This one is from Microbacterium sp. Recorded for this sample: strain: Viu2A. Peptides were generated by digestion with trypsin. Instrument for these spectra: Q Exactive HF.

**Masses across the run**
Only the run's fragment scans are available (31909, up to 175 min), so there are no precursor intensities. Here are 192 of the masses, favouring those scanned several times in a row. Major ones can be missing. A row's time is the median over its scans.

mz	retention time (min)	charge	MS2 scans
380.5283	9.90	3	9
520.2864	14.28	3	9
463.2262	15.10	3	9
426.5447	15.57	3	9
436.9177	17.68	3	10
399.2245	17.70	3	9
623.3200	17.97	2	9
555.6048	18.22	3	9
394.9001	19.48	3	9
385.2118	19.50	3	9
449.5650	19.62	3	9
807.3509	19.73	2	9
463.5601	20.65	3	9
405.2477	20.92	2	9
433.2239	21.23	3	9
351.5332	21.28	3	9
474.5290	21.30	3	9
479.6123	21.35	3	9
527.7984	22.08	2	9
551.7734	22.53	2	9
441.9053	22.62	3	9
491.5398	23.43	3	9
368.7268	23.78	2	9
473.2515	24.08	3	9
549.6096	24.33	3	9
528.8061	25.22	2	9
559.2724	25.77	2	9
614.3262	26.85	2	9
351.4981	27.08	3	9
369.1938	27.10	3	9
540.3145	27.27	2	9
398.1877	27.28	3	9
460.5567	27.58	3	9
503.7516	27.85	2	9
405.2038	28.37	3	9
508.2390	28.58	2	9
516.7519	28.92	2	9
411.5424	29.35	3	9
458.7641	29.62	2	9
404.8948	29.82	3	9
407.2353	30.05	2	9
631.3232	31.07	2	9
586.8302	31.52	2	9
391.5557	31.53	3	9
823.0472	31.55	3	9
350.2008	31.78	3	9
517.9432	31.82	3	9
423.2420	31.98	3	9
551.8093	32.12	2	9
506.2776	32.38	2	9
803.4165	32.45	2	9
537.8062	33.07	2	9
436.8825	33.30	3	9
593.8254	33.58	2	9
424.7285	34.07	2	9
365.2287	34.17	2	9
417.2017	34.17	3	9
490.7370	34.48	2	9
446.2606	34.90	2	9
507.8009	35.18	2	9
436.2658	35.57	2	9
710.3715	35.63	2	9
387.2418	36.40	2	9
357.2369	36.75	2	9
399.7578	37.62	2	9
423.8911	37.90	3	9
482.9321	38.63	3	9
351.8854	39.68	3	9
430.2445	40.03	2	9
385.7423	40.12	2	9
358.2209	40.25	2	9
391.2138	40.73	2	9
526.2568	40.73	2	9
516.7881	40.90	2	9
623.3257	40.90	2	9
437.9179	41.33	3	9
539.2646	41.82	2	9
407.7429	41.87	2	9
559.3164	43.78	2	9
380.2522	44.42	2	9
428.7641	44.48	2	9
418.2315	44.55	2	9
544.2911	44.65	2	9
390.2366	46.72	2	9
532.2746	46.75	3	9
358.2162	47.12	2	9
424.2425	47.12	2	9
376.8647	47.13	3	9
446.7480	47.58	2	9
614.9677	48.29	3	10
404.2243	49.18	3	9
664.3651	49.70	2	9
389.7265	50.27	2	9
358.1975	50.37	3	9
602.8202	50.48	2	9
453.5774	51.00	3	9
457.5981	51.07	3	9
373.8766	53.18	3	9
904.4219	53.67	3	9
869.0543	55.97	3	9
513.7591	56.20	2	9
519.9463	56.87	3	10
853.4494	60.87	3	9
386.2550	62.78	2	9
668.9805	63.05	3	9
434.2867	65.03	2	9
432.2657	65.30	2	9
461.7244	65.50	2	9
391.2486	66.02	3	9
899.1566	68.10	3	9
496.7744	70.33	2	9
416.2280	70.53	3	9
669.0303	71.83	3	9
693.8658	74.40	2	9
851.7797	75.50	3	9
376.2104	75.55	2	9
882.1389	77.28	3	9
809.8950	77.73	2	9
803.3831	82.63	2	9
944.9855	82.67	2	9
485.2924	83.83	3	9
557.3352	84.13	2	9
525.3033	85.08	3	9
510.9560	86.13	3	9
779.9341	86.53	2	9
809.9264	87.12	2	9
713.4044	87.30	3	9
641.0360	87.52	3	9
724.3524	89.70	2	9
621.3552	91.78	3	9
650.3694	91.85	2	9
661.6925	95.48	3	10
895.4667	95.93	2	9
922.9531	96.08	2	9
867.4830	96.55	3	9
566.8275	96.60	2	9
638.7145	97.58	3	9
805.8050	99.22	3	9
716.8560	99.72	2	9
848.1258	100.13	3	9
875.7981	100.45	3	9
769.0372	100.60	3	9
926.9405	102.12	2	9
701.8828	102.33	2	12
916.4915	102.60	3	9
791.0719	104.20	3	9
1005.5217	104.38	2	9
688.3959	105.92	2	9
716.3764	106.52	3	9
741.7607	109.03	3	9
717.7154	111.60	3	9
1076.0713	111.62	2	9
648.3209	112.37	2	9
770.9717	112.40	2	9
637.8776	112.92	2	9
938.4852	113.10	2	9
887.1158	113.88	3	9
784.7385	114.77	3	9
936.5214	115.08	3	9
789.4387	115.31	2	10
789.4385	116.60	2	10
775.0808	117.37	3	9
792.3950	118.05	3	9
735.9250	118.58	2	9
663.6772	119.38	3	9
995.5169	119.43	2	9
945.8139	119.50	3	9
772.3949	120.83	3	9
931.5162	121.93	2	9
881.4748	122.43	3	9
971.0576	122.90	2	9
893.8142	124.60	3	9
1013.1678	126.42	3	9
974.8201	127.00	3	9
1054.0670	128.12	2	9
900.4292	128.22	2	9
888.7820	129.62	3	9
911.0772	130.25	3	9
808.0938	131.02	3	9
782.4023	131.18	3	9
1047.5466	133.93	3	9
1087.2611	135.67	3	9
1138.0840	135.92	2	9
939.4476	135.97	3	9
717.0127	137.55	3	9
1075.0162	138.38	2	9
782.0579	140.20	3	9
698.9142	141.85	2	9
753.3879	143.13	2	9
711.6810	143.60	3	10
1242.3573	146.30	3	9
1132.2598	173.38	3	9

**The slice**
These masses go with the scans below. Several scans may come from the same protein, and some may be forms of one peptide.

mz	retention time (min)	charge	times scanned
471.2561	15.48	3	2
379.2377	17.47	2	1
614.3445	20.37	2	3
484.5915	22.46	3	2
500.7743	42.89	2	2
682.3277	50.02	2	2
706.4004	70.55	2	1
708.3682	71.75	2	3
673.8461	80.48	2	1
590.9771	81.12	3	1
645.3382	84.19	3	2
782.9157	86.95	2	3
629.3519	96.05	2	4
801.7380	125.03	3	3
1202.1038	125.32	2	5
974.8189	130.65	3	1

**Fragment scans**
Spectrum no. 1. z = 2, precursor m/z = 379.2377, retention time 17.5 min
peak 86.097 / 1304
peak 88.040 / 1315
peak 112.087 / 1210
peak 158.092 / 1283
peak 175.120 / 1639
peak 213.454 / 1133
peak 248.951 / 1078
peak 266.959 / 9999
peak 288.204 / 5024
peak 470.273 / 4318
Labelled peaks:
y(1) 175.120
y(2) 288.204
b(6) 470.273
y(1)-NH3 158.092
L/I immonium 86.097
R-NH3 immonium 112.087
Shortlist:
  GKAAAALR | probable, 90%
Source protein: Uncharacterized protein (NMQ05_04270, A0ACD4B8D7, Microbacterium maritypicum)

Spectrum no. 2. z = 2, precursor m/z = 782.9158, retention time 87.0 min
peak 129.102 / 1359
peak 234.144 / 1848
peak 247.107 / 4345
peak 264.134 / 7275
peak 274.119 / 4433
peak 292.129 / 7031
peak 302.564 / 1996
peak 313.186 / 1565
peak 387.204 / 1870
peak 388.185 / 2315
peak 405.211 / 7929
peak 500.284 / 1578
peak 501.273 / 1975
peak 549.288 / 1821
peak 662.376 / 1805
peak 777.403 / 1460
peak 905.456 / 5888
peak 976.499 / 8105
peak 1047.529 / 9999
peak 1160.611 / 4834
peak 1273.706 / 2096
Labelled peaks:
y(2) 234.144
y(5) 549.288
y(6) 662.376
y(7) 777.403
y(9) 905.456
y(10) 976.499
y(11) 1047.529
y(12) 1160.611
y(13) 1273.706
b(2) 292.129
b(3) 405.211
y(1)-H2O 129.102
b(2)-H2O 274.119
b(3)-H2O 387.204
b(3)-NH3 388.185
b(4)-H2O 500.284
b(4)-NH3 501.273
a(2) 264.134
internal LAAG 313.186
Shortlist:
  QYILAAGADLSDISK | confident, 99%
Source protein: 3-hydroxyacyl-CoA dehydrogenase (MLI01_19590, A0A4Y4B9V7, Microbacterium maritypicum)

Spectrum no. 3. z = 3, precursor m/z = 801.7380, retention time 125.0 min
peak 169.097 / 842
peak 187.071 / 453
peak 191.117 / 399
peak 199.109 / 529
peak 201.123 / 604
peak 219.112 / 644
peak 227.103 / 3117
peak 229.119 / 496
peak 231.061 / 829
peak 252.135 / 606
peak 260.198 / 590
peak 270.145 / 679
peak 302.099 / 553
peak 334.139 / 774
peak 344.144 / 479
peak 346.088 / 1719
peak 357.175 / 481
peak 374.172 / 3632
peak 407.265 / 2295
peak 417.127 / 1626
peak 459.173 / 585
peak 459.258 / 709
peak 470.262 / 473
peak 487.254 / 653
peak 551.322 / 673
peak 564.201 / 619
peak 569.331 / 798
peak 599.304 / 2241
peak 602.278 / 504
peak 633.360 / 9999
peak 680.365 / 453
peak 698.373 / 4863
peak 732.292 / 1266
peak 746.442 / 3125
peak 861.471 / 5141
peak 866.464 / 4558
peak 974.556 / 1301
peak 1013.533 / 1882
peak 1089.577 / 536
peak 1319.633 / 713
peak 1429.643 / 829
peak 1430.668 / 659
Labelled peaks:
y(2) 260.198
y(3) 407.265
y(5) 633.360
y(6) 746.442
y(7) 861.471
y(8) 974.556
y(9) 1089.577
y(11) 1319.633
b(6) 569.331
b(7) 698.373
b(9) 866.464
b(10) 1013.533
b(14) 1429.643
b(6)-H2O 551.322
b(7)-H2O 680.365
internal PA 169.097
internal AD 187.071
internal AF-CO 191.117
internal EP-CO 199.109
internal SI 201.123
internal AF 219.112
internal EP 227.103
internal DI 229.119
internal DD 231.061
internal PAT-H2O 252.135
internal PAT 270.145
internal ADD 302.099
internal FAD 334.139
internal DDI 344.144
internal DDD 346.088
internal PATS 357.175
internal PEF 374.172
internal ADDD 417.127
internal DDDI 459.173
internal PATSI 470.262
internal IPEF 487.254
internal PATSIE 599.304
Shortlist:
  VPATSIEPAFADDDIDIPEFLK | confident, 99%
Source protein: Cell division protein FtsZ (ftsZ, A0ACD4BA80, Microbacterium maritypicum)

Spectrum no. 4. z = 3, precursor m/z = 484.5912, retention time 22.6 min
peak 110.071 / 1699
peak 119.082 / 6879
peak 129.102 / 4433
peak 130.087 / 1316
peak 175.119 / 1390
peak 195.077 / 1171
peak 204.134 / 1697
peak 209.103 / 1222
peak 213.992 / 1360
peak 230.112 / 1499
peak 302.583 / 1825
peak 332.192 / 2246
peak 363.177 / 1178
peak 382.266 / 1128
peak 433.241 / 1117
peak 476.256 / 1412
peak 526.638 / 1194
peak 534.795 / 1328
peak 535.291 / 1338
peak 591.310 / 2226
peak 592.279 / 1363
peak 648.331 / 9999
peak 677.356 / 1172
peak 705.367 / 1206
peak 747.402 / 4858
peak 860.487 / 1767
Labelled peaks:
y(2) 204.134
y(4) 332.192
y(5) 433.241
y(7) 591.310
y(8) 648.331
y(9) 747.402
y(10) 860.487
y(12)(2+) 534.795
b(2) 230.112
b(6) 592.279
b(7) 705.367
y(1)-H2O 129.102
y(1)-NH3 130.087
internal HA 209.103
internal GPHA 363.177
H immonium 110.071
Shortlist:
  TQGPHALVGGTTGAGK | confident, 99%
Source protein: Cell division protein FtsK (MLI01_16240, A0A4Y4B7H6, Microbacterium maritypicum)

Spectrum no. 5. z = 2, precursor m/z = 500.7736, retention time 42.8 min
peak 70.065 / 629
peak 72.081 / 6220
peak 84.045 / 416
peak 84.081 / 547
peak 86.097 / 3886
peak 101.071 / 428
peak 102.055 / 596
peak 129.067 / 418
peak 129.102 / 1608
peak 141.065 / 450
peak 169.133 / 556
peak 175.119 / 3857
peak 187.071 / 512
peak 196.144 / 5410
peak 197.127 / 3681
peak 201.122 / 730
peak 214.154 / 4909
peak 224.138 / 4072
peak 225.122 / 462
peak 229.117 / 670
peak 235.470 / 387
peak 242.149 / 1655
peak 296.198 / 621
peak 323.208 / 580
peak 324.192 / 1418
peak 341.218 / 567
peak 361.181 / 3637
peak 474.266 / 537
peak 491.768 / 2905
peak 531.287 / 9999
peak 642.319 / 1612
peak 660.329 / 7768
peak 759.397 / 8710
Labelled peaks:
y(1) 175.119
y(3) 361.181
y(4) 474.266
y(5) 531.287
y(6) 660.329
y(7) 759.397
b(2) 242.149
b(3) 341.218
y(6)-H2O 642.319
b(2)-H2O 224.138
b(2)-NH3 225.122
b(3)-H2O 323.208
b(3)-NH3 324.192
a(1) 101.071
a(2) 214.154
p-H2O(2+) 491.768
internal EG 187.071
internal VE-CO 201.122
internal VE 229.117
V immonium 72.081
E-H2O immonium 84.045
L/I immonium 86.097
E immonium 102.055
Shortlist:
  QLVEGIGER | confident, 99%
Source protein: Isocitrate lyase/phosphoenolpyruvate mutase family protein (PWF71_09870, A0AAJ5SH37, Microbacterium maritypicum)

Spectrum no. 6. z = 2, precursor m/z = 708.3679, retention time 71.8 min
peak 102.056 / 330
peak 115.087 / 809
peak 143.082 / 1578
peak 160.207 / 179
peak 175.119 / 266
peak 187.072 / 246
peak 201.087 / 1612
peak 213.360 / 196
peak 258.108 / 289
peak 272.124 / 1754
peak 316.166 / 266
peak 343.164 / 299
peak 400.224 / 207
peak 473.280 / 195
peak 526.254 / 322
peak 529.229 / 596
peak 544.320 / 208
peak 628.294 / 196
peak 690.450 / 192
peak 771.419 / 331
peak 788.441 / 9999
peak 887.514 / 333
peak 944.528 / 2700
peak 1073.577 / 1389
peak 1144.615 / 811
Labelled peaks:
y(1) 175.119
y(4) 473.280
y(5) 544.320
y(7) 788.441
y(8) 887.514
y(9) 944.528
y(10) 1073.577
y(11) 1144.615
b(2) 143.082
b(3) 272.124
b(4) 343.164
b(6) 529.229
b(7) 628.294
y(7)-NH3 771.419
a(2) 115.087
internal EG 187.072
internal AE 201.087
internal AEG 258.108
internal PFA 316.166
E immonium 102.056
Shortlist:
  AAEAEGVPFALNAR | confident, 99%
Source protein: Isocitrate lyase/phosphoenolpyruvate mutase family protein (PWF71_09870, A0AAJ5SH37, Microbacterium maritypicum)

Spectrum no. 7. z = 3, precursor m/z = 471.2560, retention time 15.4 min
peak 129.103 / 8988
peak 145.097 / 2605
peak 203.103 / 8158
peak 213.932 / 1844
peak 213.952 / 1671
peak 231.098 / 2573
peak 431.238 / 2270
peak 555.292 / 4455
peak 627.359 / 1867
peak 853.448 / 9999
Labelled peaks:
y(3) 431.238
y(5) 627.359
y(7) 853.448
b(2) 231.098
b(10)(2+) 555.292
a(2) 203.103
Shortlist:
  TETVKPEPVQQR | probable, 90%
Source protein: Cell division protein FtsZ (ftsZ, A0ACD4BA80, Microbacterium maritypicum)

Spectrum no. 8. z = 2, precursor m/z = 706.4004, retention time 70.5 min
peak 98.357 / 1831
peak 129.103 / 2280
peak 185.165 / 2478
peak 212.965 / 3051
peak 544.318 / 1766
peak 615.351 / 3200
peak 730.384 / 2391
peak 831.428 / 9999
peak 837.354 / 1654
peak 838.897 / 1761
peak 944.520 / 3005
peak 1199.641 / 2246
Labelled peaks:
y(6) 544.318
y(7) 615.351
y(8) 730.384
y(9) 831.428
y(10) 944.520
y(13) 1199.641
a(2) 185.165
Shortlist:
  LVGPTITDAGLGAAR | probable, 90%
Source protein: Pyridoxal-dependent decarboxylase (NMQ05_15225, A0ACD4B4G8, Microbacterium maritypicum)

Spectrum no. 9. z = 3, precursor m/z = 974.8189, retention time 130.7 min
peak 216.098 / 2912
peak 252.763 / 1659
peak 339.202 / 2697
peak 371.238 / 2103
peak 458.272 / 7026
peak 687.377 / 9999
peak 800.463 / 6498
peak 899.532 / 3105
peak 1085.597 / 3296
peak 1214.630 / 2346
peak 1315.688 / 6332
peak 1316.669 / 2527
Labelled peaks:
y(3) 371.238
y(4) 458.272
y(6) 687.377
y(7) 800.463
y(8) 899.532
y(10) 1085.597
y(11) 1214.630
y(12) 1315.688
b(2) 216.098
internal PIQ 339.202
Shortlist:
  TNYDEIDFSPIQALTEGEVITQSPVR | probable, 90%
Source protein: 3-hydroxyacyl-CoA dehydrogenase (MLI01_19590, A0A4Y4B9V7, Microbacterium maritypicum)

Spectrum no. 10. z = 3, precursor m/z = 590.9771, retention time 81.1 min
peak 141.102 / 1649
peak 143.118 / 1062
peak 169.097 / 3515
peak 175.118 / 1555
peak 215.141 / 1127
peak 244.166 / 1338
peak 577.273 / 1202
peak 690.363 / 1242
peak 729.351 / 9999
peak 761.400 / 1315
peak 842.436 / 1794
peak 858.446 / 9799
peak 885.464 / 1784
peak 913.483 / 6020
Labelled peaks:
y(1) 175.118
y(5) 577.273
y(6) 690.363
y(7) 761.400
y(8) 858.446
b(7) 729.351
b(8) 842.436
b(9) 913.483
internal AP-CO 141.102
internal AP 169.097
Shortlist:
  RVETAGDLAPALAEAMR | probable, 90%
Source protein: Pyruvate carboxylase (F6W70_10440, A0AAD3X5Q4, Microbacterium maritypicum)

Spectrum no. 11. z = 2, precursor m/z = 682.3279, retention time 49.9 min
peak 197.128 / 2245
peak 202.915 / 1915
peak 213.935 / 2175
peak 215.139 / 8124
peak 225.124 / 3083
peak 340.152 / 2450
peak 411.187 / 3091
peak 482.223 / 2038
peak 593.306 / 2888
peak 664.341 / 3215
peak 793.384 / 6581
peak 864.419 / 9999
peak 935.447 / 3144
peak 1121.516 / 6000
Labelled peaks:
y(5) 593.306
y(6) 664.341
y(7) 793.384
y(8) 864.419
y(9) 935.447
y(11) 1121.516
b(2)-H2O 225.124
b(3)-H2O 340.152
b(4)-H2O 411.187
b(5)-H2O 482.223
a(2) 215.139
Shortlist:
  ELDAAAEAYGTPR | confident, 99%
Source protein: DNA topoisomerase (ATP-hydrolyzing) (F6W70_08890, A0AAD3ZZX7, Microbacterium maritypicum)

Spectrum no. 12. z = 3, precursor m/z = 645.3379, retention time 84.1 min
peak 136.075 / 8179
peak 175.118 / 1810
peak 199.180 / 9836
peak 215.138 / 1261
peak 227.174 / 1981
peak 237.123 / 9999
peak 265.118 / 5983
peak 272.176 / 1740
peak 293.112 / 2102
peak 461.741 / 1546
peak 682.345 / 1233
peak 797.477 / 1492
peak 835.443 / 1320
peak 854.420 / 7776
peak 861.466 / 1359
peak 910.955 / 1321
Labelled peaks:
y(1) 175.118
y(7)(2+) 461.741
y(12)(2+) 682.345
y(16)(2+) 854.420
y(17)(2+) 910.955
b(2) 227.174
a(2) 199.180
internal EY-CO 265.118
internal EY 293.112
Y immonium 136.075
Shortlist:
  ILGTADAALADRVEEYAR | probable, 90%
Source protein: N5-carboxyaminoimidazole ribonucleotide mutase (purE, A0A4Y4B8S4, Microbacterium maritypicum)

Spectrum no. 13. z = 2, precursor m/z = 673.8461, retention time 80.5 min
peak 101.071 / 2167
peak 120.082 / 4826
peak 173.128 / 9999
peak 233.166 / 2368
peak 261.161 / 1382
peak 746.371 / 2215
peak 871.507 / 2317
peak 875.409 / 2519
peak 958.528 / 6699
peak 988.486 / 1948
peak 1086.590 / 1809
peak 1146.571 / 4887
Labelled peaks:
y(6) 746.371
y(7) 875.409
y(8) 988.486
y(10) 1146.571
a(2) 173.128
Shortlist:
  SIGTIEAELEER | probable, 90%
Source protein: UvrABC system protein B (uvrB, A0A4Y4B2Z3, Microbacterium maritypicum)

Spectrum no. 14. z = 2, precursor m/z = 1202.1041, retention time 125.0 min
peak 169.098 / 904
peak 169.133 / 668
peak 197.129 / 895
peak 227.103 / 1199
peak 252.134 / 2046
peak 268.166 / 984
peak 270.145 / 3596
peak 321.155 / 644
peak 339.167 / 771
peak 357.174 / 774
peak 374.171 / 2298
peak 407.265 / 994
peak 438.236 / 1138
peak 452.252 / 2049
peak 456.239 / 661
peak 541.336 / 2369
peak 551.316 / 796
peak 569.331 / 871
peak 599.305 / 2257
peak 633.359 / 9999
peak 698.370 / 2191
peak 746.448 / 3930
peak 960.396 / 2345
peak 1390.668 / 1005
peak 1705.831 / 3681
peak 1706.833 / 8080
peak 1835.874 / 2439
Same neutral mass as scan 3, in a different charge state and at about the same time. The peaks in common include that scan's b(6), b(7), y(3), y(5) and y(6).
Labelled peaks:
y(3) 407.265
y(5) 633.359
y(6) 746.448
y(12) 1390.668
y(15) 1705.831
b(2) 197.129
b(3) 268.166
b(5) 456.239
b(6) 569.331
b(7) 698.370
b(5)-H2O 438.236
b(6)-H2O 551.316
a(2) 169.133
a(6) 541.336
internal PA 169.098
internal EP 227.103
internal PAT-H2O 252.134
internal PAT 270.145
internal PATS 357.174
internal PEF 374.171
internal PATSIE 599.305
Shortlist:
  VPATSIEPAFADDDIDIPEFLK | probable, 90%
Source protein: Cell division protein FtsZ (ftsZ, A0ACD4BA80, Microbacterium maritypicum)

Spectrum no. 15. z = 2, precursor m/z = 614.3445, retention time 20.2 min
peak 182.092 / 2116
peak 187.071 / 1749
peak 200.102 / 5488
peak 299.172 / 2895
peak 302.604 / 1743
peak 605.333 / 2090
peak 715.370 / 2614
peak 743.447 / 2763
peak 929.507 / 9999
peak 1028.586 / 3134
Labelled peaks:
y(7) 743.447
y(9) 929.507
y(10) 1028.586
b(2) 200.102
b(3) 299.172
b(2)-H2O 182.092
p-H2O(2+) 605.333
internal GE 187.071
Shortlist:
  QAVGEAAANIRK | probable, 90%
Source protein: Large ribosomal subunit protein uL6 (rplF, A0AAD3X3L4, Microbacterium maritypicum)

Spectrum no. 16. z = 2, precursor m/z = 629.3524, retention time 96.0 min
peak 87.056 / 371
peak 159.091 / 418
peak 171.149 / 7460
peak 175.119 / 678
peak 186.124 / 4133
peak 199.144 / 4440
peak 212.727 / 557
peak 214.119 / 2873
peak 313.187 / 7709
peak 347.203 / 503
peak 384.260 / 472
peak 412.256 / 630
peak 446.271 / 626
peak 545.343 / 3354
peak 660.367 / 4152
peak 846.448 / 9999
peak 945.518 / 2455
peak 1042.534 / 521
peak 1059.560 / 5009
Labelled peaks:
y(3) 347.203
y(4) 446.271
y(5) 545.343
y(6) 660.367
y(7) 846.448
y(8) 945.518
y(9) 1059.560
b(2) 199.144
b(3) 313.187
b(4) 412.256
y(9)-NH3 1042.534
a(2) 171.149
a(4) 384.260
internal VN-CO 186.124
internal VN 214.119
N immonium 87.056
W immonium 159.091
Shortlist:
  VVNVWDVVSAR(me) | possible, 60%
Source protein: Isocitrate lyase/phosphoenolpyruvate mutase family protein (PWF71_09870, A0AAJ5SH37, Microbacterium maritypicum), if the peptide is right

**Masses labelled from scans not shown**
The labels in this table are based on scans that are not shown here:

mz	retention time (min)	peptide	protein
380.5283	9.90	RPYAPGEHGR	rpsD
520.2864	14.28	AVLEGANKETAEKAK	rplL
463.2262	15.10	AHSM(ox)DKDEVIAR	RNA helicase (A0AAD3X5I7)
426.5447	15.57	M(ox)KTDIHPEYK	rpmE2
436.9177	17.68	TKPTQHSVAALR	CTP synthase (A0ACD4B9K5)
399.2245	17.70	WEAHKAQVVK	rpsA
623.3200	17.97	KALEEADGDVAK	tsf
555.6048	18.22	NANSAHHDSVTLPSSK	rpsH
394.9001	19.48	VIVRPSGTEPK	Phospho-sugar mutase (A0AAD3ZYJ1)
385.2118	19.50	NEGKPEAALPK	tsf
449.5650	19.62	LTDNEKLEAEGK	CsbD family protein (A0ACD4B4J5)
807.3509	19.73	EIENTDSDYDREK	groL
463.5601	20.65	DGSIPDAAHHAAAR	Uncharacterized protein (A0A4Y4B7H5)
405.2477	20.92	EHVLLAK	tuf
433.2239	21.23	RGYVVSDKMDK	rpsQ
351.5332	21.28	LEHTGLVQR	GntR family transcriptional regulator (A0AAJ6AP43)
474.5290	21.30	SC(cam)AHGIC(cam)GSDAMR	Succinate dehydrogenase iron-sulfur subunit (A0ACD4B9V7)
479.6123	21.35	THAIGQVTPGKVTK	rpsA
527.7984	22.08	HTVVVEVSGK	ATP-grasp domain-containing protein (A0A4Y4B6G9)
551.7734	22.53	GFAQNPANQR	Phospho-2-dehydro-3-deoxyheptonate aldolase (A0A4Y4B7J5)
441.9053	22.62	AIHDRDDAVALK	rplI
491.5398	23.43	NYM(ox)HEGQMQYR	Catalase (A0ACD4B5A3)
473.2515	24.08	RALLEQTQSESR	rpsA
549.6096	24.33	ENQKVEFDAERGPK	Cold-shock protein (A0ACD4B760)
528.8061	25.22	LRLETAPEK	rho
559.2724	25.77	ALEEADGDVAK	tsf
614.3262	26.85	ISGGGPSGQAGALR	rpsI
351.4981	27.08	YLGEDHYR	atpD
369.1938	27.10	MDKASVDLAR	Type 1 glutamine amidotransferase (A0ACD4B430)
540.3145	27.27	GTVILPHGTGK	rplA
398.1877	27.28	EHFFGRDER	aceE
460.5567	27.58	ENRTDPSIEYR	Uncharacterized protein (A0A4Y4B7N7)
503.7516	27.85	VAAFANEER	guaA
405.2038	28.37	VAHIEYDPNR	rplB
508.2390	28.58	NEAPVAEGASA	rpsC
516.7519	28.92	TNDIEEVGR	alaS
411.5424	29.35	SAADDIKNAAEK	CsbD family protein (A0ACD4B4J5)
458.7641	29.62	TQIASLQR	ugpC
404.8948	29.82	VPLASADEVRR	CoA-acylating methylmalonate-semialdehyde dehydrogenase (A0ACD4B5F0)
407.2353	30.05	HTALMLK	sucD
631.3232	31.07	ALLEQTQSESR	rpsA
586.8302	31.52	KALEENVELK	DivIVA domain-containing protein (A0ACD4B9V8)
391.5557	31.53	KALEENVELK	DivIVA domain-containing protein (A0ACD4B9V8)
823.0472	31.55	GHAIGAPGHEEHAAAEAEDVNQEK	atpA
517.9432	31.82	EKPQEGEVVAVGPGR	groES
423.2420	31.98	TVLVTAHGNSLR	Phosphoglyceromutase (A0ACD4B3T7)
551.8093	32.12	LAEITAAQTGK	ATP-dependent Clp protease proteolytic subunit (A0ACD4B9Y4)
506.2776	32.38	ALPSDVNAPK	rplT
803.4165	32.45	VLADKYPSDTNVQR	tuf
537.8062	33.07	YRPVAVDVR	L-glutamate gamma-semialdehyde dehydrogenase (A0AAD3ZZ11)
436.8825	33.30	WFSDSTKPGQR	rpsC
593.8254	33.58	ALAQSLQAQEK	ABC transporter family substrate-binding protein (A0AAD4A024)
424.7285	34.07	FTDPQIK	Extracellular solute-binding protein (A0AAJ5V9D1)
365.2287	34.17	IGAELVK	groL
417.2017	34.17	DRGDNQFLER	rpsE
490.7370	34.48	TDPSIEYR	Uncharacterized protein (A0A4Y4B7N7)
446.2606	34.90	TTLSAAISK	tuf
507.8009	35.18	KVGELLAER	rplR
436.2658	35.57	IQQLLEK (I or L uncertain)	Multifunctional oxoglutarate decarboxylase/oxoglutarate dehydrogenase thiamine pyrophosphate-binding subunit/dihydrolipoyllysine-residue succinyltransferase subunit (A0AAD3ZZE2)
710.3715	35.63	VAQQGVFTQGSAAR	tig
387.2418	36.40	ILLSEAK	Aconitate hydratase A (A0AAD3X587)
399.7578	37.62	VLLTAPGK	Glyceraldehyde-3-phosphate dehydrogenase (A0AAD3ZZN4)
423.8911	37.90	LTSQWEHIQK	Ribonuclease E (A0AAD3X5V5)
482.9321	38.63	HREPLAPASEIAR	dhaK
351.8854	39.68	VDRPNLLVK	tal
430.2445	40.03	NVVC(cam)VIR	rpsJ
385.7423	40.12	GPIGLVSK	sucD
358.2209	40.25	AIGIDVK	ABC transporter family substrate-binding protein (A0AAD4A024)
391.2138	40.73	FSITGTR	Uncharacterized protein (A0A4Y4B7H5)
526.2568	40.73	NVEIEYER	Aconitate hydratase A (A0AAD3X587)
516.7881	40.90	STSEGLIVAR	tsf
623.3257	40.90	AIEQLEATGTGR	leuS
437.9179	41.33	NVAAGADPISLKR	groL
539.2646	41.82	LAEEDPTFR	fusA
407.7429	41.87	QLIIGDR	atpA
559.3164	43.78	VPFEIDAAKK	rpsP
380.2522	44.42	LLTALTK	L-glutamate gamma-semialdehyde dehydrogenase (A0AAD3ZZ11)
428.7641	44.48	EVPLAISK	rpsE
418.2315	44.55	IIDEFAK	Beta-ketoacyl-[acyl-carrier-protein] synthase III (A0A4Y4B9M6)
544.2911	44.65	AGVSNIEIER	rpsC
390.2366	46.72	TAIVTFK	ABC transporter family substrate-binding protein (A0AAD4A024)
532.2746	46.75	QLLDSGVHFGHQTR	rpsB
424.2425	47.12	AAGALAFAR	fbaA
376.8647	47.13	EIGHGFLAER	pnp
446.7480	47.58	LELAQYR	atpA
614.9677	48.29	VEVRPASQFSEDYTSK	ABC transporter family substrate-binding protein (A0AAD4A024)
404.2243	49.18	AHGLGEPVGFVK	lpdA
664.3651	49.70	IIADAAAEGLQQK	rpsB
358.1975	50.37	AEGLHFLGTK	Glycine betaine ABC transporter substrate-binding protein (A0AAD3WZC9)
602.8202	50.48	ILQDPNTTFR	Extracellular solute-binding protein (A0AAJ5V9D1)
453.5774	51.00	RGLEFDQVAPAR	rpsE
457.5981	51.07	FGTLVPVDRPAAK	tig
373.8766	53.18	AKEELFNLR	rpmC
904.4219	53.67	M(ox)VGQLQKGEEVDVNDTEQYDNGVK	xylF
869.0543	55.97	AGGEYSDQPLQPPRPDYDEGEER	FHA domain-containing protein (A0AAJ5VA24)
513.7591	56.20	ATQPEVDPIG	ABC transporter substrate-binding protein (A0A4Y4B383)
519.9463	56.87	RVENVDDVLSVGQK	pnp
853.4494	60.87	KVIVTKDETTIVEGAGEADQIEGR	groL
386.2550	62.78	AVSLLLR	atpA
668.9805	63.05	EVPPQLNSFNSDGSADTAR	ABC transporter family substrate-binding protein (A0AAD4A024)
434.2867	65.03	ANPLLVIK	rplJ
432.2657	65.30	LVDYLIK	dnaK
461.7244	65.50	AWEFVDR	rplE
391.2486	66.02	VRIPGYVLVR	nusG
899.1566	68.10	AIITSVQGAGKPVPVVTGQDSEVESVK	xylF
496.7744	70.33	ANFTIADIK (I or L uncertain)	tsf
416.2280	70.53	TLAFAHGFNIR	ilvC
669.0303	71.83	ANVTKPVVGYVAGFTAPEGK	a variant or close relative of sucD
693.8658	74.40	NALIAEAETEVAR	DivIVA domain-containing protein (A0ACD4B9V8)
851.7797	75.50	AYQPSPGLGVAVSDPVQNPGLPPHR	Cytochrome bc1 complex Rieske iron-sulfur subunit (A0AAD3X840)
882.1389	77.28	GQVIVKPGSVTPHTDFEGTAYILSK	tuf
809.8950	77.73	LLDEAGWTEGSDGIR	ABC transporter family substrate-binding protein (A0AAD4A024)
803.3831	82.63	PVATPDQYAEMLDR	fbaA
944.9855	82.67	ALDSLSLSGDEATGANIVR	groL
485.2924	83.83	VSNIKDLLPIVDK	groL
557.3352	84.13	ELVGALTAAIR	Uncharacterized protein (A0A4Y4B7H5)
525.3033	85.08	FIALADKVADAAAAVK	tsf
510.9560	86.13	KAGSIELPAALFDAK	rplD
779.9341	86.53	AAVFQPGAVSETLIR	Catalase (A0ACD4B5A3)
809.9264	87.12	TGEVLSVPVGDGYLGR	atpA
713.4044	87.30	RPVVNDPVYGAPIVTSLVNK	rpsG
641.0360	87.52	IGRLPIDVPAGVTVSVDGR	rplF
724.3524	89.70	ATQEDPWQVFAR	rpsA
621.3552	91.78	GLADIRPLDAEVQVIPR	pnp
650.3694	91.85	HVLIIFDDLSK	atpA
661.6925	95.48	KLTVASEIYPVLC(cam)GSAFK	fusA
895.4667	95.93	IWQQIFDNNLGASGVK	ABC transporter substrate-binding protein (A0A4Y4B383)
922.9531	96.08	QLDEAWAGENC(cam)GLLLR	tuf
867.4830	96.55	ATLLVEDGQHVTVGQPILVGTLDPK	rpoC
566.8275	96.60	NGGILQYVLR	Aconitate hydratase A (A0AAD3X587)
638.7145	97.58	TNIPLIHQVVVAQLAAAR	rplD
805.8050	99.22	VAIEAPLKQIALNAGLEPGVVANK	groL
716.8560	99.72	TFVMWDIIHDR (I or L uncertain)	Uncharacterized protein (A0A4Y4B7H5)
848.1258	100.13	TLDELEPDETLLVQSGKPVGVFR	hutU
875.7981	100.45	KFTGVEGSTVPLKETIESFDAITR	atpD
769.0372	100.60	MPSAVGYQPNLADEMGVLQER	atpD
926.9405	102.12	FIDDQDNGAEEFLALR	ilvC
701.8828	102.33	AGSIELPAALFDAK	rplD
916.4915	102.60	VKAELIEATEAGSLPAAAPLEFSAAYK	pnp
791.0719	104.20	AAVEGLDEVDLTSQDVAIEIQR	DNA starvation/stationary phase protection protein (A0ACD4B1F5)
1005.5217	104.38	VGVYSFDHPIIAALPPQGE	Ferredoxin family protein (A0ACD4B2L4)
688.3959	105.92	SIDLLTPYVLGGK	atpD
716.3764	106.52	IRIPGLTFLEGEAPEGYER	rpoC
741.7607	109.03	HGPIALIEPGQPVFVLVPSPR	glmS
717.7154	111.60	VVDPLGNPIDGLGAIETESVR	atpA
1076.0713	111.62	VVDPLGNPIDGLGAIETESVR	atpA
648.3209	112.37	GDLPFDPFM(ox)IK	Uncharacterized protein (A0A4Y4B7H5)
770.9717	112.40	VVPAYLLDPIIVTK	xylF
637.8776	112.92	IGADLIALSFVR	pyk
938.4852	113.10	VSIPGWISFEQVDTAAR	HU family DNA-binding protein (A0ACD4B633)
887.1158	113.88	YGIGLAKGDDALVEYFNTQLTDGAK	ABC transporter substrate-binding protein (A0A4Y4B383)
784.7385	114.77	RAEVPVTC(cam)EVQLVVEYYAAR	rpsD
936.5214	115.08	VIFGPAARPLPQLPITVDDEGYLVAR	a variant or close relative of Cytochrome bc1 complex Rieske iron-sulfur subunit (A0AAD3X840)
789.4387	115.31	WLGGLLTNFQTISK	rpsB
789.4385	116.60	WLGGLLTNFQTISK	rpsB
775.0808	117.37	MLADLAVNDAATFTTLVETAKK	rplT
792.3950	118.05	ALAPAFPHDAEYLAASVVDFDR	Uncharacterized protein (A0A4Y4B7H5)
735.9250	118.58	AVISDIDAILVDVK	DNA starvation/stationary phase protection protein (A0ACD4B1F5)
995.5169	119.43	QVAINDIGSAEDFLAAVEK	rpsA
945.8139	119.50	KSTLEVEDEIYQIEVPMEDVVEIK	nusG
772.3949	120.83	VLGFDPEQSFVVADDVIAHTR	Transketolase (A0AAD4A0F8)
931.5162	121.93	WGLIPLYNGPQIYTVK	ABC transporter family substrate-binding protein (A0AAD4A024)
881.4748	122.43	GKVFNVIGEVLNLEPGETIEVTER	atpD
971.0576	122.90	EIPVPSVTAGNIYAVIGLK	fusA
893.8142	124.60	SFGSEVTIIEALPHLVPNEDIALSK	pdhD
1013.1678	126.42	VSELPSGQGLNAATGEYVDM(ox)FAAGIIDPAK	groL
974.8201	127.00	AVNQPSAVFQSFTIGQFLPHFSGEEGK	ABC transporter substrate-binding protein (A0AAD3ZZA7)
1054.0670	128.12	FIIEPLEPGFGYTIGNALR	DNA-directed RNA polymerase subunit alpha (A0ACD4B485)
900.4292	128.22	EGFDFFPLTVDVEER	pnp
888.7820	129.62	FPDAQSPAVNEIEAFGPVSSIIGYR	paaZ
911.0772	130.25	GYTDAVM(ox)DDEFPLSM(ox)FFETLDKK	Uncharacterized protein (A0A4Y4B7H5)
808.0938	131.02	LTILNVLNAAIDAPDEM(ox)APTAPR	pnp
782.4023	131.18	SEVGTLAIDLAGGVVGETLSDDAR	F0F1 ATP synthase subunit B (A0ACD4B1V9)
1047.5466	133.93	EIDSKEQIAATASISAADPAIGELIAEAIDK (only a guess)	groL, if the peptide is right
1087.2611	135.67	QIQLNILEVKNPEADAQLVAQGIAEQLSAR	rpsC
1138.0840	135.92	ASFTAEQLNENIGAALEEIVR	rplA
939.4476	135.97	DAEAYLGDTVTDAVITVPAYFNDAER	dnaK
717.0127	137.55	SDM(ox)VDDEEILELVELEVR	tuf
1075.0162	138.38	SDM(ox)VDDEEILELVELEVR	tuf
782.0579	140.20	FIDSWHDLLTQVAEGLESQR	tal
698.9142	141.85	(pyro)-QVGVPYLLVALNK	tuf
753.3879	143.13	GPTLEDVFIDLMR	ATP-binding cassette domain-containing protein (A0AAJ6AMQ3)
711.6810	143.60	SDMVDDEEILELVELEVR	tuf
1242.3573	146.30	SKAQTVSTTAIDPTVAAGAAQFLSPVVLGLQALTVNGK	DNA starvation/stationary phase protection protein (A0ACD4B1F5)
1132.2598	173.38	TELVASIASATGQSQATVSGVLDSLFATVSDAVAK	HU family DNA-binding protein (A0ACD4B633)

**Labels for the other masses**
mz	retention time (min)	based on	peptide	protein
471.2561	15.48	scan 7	TETVKPEPVQQR	ftsZ
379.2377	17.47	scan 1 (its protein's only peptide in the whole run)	GKAAAALR	Uncharacterized protein (A0ACD4B8D7) (rests on one peptide)
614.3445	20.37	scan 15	QAVGEAAANIRK	rplF
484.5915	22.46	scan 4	TQGPHALVGGTTGAGK	Cell division protein FtsK (A0A4Y4B7H6)
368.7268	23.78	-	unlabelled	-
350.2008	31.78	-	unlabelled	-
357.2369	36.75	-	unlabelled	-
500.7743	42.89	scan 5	QLVEGIGER	Isocitrate lyase/phosphoenolpyruvate mutase family protein (A0AAJ5SH37)
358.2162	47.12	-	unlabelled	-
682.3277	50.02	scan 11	ELDAAAEAYGTPR	DNA topoisomerase (ATP-hydrolyzing) (A0AAD3ZZX7)
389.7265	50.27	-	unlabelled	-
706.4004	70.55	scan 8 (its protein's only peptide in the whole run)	LVGPTITDAGLGAAR	Pyridoxal-dependent decarboxylase (A0ACD4B4G8) (rests on one peptide)
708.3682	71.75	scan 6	AAEAEGVPFALNAR	Isocitrate lyase/phosphoenolpyruvate mutase family protein (A0AAJ5SH37)
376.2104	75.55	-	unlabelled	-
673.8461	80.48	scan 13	SIGTIEAELEER	uvrB
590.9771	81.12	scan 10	RVETAGDLAPALAEAMR	Pyruvate carboxylase (A0AAD3X5Q4)
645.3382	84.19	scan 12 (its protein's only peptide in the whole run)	ILGTADAALADRVEEYAR	purE (rests on one peptide)
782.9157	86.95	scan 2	QYILAAGADLSDISK	3-hydroxyacyl-CoA dehydrogenase (A0A4Y4B9V7)
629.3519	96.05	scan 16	VVNVWDVVSAR(me) (uncertain)	Isocitrate lyase/phosphoenolpyruvate mutase family protein (A0AAJ5SH37), if the peptide is right
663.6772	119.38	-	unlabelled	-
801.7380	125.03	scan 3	VPATSIEPAFADDDIDIPEFLK	ftsZ
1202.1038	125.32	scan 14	VPATSIEPAFADDDIDIPEFLK	ftsZ
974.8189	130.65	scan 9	TNYDEIDFSPIQALTEGEVITQSPVR	3-hydroxyacyl-CoA dehydrogenase (A0A4Y4B9V7)

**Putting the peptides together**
- Scans 2 and 9: 2 peptides of 3-hydroxyacyl-CoA dehydrogenase (MLI01_19590, A0A4Y4B9V7, Microbacterium maritypicum). These scans cover residues 6-31 and 91-105 of its 718 residues.
- Scans 3, 7 and 14: 2 peptides of Cell division protein FtsZ (ftsZ, A0ACD4BA80, Microbacterium maritypicum). These scans cover residues 347-380 of its 380 residues.
- Scans 5 and 6: 2 peptides of Isocitrate lyase/phosphoenolpyruvate mutase family protein (PWF71_09870, A0AAJ5SH37, Microbacterium maritypicum). These scans cover residues 129-142 and 189-197 of its 256 residues. Scan 16 may belong here too.